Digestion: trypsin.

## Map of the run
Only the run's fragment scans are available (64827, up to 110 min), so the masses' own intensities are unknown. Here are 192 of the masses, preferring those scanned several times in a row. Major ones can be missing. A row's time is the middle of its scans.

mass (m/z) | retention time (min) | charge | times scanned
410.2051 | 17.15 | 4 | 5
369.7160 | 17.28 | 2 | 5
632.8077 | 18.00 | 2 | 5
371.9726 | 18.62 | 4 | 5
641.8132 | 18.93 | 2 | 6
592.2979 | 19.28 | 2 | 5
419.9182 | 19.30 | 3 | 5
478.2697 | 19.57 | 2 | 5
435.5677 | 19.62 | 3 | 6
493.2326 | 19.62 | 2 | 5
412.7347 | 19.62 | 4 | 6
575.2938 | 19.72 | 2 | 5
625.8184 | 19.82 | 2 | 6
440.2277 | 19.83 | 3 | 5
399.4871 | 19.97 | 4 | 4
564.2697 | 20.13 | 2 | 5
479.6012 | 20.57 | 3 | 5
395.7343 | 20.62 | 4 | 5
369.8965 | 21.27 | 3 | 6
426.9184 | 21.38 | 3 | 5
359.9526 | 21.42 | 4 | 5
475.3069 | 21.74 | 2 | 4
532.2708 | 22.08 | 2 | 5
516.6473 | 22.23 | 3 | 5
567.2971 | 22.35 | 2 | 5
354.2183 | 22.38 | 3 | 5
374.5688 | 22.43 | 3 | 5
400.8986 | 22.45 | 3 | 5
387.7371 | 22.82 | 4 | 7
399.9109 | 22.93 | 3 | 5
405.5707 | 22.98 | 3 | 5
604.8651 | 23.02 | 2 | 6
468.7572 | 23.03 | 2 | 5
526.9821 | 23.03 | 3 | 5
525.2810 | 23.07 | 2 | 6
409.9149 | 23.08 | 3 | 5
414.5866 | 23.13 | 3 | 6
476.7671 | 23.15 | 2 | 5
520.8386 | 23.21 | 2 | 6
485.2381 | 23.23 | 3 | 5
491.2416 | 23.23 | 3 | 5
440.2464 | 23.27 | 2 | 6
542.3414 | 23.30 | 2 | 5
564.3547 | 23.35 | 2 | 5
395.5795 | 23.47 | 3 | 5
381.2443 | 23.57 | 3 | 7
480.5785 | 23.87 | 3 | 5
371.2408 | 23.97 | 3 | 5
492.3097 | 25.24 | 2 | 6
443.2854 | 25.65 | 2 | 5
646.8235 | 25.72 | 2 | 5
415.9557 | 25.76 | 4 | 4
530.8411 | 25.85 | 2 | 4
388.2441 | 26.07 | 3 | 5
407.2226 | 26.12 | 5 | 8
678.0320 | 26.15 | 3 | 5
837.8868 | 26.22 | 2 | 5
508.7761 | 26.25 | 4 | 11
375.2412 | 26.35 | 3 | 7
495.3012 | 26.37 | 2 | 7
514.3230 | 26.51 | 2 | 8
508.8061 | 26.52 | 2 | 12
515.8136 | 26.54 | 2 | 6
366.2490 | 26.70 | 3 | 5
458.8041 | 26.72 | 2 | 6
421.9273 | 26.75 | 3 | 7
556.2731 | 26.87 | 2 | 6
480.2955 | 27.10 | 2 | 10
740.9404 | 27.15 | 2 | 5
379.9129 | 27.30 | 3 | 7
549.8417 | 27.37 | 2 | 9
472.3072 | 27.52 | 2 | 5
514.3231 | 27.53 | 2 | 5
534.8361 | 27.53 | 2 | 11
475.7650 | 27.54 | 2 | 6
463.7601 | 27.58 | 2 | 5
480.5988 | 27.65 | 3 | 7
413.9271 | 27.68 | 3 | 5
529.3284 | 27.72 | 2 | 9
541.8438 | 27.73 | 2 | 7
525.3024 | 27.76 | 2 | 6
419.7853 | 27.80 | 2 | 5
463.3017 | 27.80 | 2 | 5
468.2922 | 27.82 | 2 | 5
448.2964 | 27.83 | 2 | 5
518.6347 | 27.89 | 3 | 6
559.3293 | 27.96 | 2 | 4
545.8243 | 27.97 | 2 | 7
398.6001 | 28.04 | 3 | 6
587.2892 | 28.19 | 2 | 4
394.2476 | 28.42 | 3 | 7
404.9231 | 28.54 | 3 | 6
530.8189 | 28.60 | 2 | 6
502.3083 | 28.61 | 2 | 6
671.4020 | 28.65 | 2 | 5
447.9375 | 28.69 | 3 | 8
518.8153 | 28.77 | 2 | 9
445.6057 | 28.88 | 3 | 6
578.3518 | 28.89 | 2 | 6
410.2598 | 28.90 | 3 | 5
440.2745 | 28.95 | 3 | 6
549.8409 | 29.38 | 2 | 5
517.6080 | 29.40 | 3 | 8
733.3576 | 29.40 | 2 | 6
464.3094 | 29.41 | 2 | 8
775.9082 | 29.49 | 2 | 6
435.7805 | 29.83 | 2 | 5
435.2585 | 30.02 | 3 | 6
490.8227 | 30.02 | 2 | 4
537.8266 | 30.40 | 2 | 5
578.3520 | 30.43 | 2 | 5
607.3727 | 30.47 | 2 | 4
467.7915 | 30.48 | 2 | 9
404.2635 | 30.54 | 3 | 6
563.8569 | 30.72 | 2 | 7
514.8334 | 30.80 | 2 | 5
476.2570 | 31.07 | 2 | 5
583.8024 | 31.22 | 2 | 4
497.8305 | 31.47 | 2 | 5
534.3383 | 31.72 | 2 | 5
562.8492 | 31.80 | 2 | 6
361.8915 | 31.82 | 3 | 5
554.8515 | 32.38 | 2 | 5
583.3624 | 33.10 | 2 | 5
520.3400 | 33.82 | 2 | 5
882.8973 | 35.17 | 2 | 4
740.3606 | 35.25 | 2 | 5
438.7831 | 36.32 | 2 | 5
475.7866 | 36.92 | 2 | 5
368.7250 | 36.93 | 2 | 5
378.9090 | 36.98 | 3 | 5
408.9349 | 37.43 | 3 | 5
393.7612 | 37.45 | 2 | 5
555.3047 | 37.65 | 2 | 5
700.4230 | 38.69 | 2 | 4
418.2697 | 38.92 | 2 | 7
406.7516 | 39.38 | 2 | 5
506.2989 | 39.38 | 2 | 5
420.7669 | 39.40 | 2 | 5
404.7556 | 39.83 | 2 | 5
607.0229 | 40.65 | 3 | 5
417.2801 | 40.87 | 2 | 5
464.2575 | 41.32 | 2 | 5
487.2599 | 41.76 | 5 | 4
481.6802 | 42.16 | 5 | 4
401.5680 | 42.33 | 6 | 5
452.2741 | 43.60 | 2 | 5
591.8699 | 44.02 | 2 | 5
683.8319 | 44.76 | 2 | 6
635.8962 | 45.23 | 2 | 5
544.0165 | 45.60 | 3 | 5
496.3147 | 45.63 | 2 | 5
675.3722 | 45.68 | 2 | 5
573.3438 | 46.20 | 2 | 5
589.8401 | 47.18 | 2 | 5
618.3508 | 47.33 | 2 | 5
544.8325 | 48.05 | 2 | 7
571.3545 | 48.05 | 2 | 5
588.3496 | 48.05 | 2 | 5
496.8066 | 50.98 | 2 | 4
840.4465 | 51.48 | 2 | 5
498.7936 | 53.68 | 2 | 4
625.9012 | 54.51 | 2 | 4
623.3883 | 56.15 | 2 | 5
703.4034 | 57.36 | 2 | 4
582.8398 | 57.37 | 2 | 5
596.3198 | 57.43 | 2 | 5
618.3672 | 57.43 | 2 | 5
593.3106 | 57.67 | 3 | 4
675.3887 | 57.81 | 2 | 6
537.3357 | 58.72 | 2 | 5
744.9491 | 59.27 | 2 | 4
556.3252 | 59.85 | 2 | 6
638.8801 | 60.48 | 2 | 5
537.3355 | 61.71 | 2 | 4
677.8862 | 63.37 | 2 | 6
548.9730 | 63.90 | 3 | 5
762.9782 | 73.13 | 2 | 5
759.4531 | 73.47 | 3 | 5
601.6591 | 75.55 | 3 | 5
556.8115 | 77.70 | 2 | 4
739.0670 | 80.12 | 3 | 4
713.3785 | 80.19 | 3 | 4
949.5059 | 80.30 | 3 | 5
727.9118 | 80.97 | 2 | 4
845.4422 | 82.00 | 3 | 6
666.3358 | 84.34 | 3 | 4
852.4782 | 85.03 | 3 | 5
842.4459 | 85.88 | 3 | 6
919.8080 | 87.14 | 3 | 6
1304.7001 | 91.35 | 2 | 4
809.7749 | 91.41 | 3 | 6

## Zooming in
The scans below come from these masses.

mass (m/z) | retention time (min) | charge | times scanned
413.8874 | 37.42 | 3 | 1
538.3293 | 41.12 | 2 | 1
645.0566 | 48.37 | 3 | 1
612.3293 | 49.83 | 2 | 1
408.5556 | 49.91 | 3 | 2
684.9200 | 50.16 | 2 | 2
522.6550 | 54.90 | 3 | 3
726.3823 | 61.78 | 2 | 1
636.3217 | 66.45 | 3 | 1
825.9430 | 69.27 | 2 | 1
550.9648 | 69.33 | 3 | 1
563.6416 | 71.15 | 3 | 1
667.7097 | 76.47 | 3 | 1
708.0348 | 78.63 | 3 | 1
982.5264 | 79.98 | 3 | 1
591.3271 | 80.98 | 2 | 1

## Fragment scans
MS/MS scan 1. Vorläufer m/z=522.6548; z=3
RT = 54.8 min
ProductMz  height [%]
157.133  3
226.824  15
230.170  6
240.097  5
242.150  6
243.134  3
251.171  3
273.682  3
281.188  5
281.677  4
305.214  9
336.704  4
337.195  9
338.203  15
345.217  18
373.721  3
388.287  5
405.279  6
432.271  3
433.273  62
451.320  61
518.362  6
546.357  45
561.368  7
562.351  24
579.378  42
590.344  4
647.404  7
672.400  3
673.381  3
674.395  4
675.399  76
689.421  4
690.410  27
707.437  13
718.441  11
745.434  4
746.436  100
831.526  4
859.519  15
Interpretation: [TMTpro]-QIEALQQK[TMTpro] - 0.99
What each peak is: 242.15: internal-LQ | 243.13: internal-IE | 281.68: y2-NH3(2+) | 305.21: tag ion | 405.28: a1 | 433.27: b1 | 451.32: y1 | 518.36: a2 | 546.36: b2 | 561.37: y2-H2O | 562.35: y2-NH3 | 579.38: y2 | 647.40: a3 | 675.40: b3 | 689.42: y3-H2O | 690.41: y3-NH3 | 707.44: y3 | 718.44: a4 | 746.44: b4 | 831.53: a5 | 859.52: b5

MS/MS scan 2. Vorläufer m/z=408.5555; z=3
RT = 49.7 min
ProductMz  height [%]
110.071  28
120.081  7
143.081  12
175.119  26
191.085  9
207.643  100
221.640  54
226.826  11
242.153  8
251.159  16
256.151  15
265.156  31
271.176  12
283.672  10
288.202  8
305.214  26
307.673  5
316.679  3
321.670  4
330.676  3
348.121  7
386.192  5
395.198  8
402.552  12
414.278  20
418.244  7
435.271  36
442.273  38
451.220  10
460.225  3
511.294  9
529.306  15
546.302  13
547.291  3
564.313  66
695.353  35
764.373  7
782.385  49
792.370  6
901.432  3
Interpretation: [TMTpro]-HSMEFLR - 0.99
What each peak is: 110.07: imm. H | 120.08: imm. F | 175.12: y1 | 221.64: b1(2+) | 256.15: b2-H2O(2+) | 265.16: b2(2+) | 271.18: y2-NH3 | 288.20: y2 | 305.21: tag ion | 321.67: b3-H2O(2+) | 330.68: b3(2+) | 348.12: internal-SME | 386.19: b4-H2O(2+) | 395.20: b4(2+) | 402.55: precursor-H2O(3+) | 414.28: a1 | 418.24: y3-NH3 | 435.27: y3 | 442.27: b1 | 511.29: b2-H2O | 529.31: b2 | 546.30: y4-H2O | 547.29: y4-NH3 | 564.31: y4 | 695.35: y5 | 764.37: y6-H2O | 782.39: y6

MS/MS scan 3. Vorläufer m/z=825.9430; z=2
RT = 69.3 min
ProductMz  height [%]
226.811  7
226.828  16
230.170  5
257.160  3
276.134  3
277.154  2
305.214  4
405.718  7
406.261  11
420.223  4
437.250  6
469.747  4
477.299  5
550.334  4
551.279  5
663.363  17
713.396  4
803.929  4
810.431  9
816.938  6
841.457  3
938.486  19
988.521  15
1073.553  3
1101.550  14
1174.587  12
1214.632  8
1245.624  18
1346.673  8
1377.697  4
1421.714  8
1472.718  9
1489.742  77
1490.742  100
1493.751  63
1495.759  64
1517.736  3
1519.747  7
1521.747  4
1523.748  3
Interpretation: [TMTpro]-TAGEFQYIYVR - 0.99
What each peak is: 257.16: y2-NH3 | 305.21: tag ion | 406.26: b1 | 420.22: y3-NH3 | 437.25: y3 | 477.30: b2 | 550.33: y4 | 663.36: b4 | 713.40: y5 | 810.43: b5 | 816.94: precursor-H2O(2+) | 841.46: y6 | 938.49: b6 | 988.52: y7 | 1073.55: a7 | 1101.55: b7 | 1174.59: y9 | 1214.63: b8 | 1245.62: y10 | 1377.70: b9

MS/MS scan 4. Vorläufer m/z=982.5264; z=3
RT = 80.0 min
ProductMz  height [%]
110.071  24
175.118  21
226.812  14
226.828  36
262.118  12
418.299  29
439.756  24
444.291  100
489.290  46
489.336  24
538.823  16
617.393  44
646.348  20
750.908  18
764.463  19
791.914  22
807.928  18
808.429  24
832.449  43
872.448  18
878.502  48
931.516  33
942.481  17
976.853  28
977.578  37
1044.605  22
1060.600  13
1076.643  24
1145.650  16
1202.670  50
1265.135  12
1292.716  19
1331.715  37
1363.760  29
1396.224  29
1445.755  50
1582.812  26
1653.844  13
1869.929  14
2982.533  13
Interpretation: [TMTpro]-IAQFNVVSEAHNEGTIVSVSDGVIR - 0.99
What each peak is: 110.07: imm. H | 175.12: y1 | 262.12: internal-FN | 418.30: b1 | 444.29: y4 | 489.34: b2 | 617.39: b3 | 646.35: y6 | 750.91: b11(2+) | 764.46: b4 | 791.91: y15(2+) | 807.93: b12(2+) | 808.43: b12(2+)+i | 832.45: y8 | 872.45: b13(2+) | 878.50: b5 | 931.52: y9 | 942.48: b15-H2O(2+) | 976.85: precursor-NH3(3+) | 977.58: b6 | 1044.61: y10 | 1076.64: b7 | 1145.65: y11 | 1202.67: y12 | 1292.72: b9 | 1331.72: y13 | 1363.76: b10 | 1445.76: y14 | 1582.81: y15 | 1653.84: y16 | 1869.93: y18

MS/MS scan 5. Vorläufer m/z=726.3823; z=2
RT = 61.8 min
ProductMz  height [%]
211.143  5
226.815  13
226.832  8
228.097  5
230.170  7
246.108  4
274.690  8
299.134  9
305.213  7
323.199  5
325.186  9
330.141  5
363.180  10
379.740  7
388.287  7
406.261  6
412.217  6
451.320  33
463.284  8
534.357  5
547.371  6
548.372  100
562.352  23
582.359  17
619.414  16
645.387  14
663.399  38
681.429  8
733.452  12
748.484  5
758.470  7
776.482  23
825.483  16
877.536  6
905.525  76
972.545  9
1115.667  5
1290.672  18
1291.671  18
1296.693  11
Interpretation: none found

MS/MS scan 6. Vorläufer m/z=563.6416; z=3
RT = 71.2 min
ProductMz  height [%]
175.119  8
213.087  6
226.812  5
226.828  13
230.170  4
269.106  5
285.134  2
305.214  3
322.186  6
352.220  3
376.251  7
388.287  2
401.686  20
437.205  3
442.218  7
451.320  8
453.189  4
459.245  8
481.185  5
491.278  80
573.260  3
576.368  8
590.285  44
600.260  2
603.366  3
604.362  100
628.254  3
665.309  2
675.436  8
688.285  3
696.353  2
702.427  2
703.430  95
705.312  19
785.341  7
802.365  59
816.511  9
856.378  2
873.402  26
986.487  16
Interpretation: [TMTpro]-ADIVIAPDMHFR - 0.99
What each peak is: 175.12: y1 | 213.09: internal-PD | 269.11: internal-MH | 285.13: internal-HF | 305.21: tag ion | 322.19: y2 | 376.25: b1 | 401.69: y6(2+) | 437.21: y7(2+) | 442.22: y3-NH3 | 459.25: y3 | 481.19: internal-PDMH | 491.28: b2 | 573.26: y4-NH3 | 576.37: a3 | 590.29: y4 | 604.36: b3 | 628.25: internal-PDMHF | 675.44: a4 | 688.29: y5-NH3 | 703.43: b4 | 705.31: y5 | 785.34: y6-NH3 | 802.37: y6 | 816.51: b5 | 856.38: y7-NH3 | 873.40: y7 | 986.49: y8

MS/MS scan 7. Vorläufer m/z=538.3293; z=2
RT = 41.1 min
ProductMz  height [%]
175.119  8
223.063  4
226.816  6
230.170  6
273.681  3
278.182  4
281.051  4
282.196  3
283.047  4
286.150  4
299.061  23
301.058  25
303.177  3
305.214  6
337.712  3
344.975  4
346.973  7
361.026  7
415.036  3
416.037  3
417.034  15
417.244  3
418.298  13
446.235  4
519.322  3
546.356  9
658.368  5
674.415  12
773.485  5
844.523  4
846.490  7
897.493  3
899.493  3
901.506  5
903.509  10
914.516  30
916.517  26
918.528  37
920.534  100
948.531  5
Interpretation: [TMTpro]-LQQVAGR - 0.90
What each peak is: 175.12: y1 | 286.15: y3-NH3 | 303.18: y3 | 305.21: tag ion | 418.30: b1 | 546.36: b2 | 658.37: y6 | 674.42: b3 | 773.49: b4 | 844.52: b5

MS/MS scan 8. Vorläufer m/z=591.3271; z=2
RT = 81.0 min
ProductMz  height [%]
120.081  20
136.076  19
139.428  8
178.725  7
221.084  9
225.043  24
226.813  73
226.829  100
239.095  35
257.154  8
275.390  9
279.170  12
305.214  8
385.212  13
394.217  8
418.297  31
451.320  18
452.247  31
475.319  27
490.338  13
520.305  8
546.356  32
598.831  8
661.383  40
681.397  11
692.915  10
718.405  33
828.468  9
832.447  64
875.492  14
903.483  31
Interpretation: [TMTpro]-LGADGNALF - 0.99
What each peak is: 120.08: imm. F | 279.17: y2 | 305.21: tag ion | 418.30: b1 | 475.32: b2 | 546.36: b3 | 661.38: b4 | 718.41: b5 | 832.45: b6 | 875.49: a7 | 903.48: b7

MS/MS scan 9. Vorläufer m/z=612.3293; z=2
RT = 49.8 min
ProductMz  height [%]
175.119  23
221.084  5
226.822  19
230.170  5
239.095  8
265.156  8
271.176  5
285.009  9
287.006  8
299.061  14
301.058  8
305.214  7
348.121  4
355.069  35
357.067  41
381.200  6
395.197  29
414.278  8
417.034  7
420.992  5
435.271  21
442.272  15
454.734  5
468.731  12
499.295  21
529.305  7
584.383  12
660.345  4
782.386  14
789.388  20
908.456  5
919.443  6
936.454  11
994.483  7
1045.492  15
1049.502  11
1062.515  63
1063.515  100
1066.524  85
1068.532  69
Same neutral mass as scan 2, in a different charge state and at about the same time. Shared peaks include that scan's b1, b2, b4(2+), y1, y3 and y6.
Interpretation: [TMTpro]-HSMEFLR - 0.99
What each peak is: 175.12: y1 | 271.18: y2-NH3 | 305.21: tag ion | 348.12: internal-SME | 395.20: b4(2+) | 414.28: a1 | 435.27: y3 | 442.27: b1 | 468.73: b5(2+) | 529.31: b2 | 660.35: b3 | 782.39: y6 | 789.39: b4 | 908.46: a5 | 936.45: b5

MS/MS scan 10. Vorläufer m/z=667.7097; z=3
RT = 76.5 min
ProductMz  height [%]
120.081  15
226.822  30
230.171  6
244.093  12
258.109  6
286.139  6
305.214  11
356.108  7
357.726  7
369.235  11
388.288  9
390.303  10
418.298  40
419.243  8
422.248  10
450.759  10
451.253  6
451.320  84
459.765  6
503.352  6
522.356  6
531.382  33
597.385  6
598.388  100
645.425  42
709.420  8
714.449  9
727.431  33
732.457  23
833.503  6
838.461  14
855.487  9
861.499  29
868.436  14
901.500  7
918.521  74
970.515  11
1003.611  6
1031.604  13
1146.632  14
Interpretation: [TMTpro]-ILNSEGLDQEFK[TMTpro] - 0.99
What each peak is: 120.08: imm. F | 244.09: internal-DQ | 258.11: internal-QE | 286.14: internal-GLD | 305.21: tag ion | 390.30: a1 | 418.30: b1 | 419.24: y4-H2O(2+) | 451.32: y1 | 531.38: b2 | 598.39: y2 | 645.43: b3 | 709.42: y3-H2O | 714.45: b4-H2O | 727.43: y3 | 732.46: b4 | 833.50: a5 | 838.46: y4-NH3 | 855.49: y4 | 861.50: b5 | 901.50: b6-NH3 | 918.52: b6 | 970.52: y5 | 1003.61: a7 | 1031.60: b7 | 1146.63: b8

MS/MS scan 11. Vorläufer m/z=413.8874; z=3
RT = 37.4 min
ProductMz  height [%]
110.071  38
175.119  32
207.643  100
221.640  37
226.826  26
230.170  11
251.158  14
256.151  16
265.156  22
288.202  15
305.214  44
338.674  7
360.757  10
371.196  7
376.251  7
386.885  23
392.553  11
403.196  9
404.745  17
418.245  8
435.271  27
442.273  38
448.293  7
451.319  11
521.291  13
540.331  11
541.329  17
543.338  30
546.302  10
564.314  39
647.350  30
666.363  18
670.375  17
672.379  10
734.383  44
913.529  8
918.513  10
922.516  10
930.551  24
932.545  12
Relative to scan 2, this peptide measures about 16.00 Da heavier. Shared peaks include scan 2's b1, b1(2+), b2(2+), y1, y2, y3 and y4. Shifted by that mass, divided by the ion's charge: scan 2's b3(2+) to 338.67, b4(2+) to 403.20.
Interpretation: [TMTpro]-HSM[Oxidation]EFLR - 0.99
What each peak is: 110.07: imm. H | 175.12: y1 | 221.64: b1(2+) | 256.15: b2-H2O(2+) | 265.16: b2(2+) | 288.20: y2 | 305.21: tag ion | 338.67: b3(2+) | 392.55: precursor-CH4SO(3+) | 403.20: b4(2+) | 418.25: y3-NH3 | 435.27: y3 | 442.27: b1 | 546.30: y4-H2O | 564.31: y4 | 647.35: y5-CH4SO | 734.38: y6-CH4SO

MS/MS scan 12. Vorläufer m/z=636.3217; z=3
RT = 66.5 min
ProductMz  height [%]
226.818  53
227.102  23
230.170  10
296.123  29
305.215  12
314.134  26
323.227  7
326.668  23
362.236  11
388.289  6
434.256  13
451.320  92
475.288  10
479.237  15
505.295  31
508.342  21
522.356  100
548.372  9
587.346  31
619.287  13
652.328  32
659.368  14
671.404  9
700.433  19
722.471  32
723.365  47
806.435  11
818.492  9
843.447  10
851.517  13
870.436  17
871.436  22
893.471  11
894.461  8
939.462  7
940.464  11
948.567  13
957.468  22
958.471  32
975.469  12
Interpretation: unidentified
Part of the spectrum fits: [TMTpro]-EAM[Oxidation]AFSPESLAK[TMTpro] (3+, m/z 635.68): 451.32: y1 | 505.30: b2 | 522.36: y2 | 652.33: b3 | 722.47: y4 | 723.37: b4 | 851.52: y5 | 870.44: b5 | 948.57: y6 | 957.47: b6

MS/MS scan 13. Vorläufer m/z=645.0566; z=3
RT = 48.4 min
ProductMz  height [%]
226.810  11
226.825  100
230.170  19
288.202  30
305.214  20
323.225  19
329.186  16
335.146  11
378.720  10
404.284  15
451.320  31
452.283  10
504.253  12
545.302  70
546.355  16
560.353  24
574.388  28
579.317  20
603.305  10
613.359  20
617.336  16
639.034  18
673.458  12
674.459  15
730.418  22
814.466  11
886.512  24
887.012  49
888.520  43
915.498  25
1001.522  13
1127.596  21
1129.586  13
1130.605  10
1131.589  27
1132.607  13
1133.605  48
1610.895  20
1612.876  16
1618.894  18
Interpretation: [TMTpro]-K[TMTpro]EGPVYAEK[TMTpro] - 0.90
What each peak is: 305.21: tag ion | 451.32: y1 | 560.35: b5(2+) | 814.47: y4

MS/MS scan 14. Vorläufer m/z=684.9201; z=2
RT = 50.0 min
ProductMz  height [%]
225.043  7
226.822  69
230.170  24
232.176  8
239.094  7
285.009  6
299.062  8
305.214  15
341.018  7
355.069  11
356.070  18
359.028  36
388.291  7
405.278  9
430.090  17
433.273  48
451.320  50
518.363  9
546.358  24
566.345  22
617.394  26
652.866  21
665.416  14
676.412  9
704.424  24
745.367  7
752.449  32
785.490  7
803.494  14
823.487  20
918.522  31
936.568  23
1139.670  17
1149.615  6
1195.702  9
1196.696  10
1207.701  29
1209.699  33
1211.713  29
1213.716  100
Interpretation: [TMTpro]-QLASVDK[TMTpro] - 0.99
What each peak is: 305.21: tag ion | 405.28: a1 | 433.27: b1 | 451.32: y1 | 518.36: a2 | 546.36: b2 | 566.35: y2 | 617.39: b3 | 665.42: y3 | 676.41: precursor-NH3(2+) | 704.42: b4 | 752.45: y4 | 785.49: b5-H2O | 803.49: b5 | 823.49: y5 | 918.52: b6 | 936.57: y6

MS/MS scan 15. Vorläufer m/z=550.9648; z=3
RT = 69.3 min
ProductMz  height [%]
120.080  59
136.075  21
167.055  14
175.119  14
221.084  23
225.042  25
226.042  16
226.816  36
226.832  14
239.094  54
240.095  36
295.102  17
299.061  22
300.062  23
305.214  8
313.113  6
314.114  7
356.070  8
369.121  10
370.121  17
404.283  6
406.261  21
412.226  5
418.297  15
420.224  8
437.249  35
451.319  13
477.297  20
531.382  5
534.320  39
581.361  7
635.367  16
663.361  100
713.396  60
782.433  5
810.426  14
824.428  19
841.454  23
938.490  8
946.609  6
Same neutral mass as scan 3, at another charge and at about the same time. Recurring here: that scan's b1, b2, b4, b5, b6, y3, y5 and y6.
Interpretation: [TMTpro]-TAGEFQYIYVR - 0.99
What each peak is: 120.08: imm. F | 136.08: imm. Y | 175.12: y1 | 305.21: tag ion | 406.26: b1 | 420.22: y3-NH3 | 437.25: y3 | 477.30: b2 | 534.32: b3 | 635.37: a4 | 663.36: b4 | 713.40: y5 | 782.43: a5 | 810.43: b5 | 824.43: y6-NH3 | 841.45: y6 | 938.49: b6

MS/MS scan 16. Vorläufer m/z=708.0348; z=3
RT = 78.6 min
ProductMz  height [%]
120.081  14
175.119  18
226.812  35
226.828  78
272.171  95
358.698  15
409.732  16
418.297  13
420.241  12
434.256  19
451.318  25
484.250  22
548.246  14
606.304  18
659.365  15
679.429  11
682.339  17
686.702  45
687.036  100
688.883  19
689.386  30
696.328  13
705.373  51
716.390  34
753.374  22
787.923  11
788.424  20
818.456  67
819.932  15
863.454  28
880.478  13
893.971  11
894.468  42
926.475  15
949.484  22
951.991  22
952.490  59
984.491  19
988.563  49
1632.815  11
Interpretation: [TMTpro]-DFDALNILRPDM[Oxidation]EPR - 0.90
What each peak is: 120.08: imm. F | 175.12: y1 | 272.17: y2 | 420.24: b1 | 484.25: y4-CH4SO | 548.25: y4 | 682.34: b3 | 686.70: precursor-CH4SO(3+) | 687.04: precursor-CH4SO(3+)+i | 696.33: y6-CH4SO | 753.37: b4 | 787.92: b11(2+) | 788.42: b11(2+)+i

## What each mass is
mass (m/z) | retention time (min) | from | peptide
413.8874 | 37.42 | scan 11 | [TMTpro]-HSM[Oxidation]EFLR
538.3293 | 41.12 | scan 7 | [TMTpro]-LQQVAGR
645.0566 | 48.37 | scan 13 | [TMTpro]-K[TMTpro]EGPVYAEK[TMTpro]
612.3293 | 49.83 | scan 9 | [TMTpro]-HSMEFLR
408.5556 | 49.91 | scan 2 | [TMTpro]-HSMEFLR
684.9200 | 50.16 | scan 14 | [TMTpro]-QLASVDK[TMTpro]
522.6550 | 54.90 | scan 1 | [TMTpro]-QIEALQQK[TMTpro]
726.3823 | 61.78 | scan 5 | unknown
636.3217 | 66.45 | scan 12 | unknown
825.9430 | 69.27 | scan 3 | [TMTpro]-TAGEFQYIYVR
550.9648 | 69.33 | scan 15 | [TMTpro]-TAGEFQYIYVR
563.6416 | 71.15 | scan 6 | [TMTpro]-ADIVIAPDMHFR
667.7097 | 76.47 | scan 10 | [TMTpro]-ILNSEGLDQEFK[TMTpro]
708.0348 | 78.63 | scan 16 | [TMTpro]-DFDALNILRPDM[Oxidation]EPR
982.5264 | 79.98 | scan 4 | [TMTpro]-IAQFNVVSEAHNEGTIVSVSDGVIR
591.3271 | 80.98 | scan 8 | [TMTpro]-LGADGNALF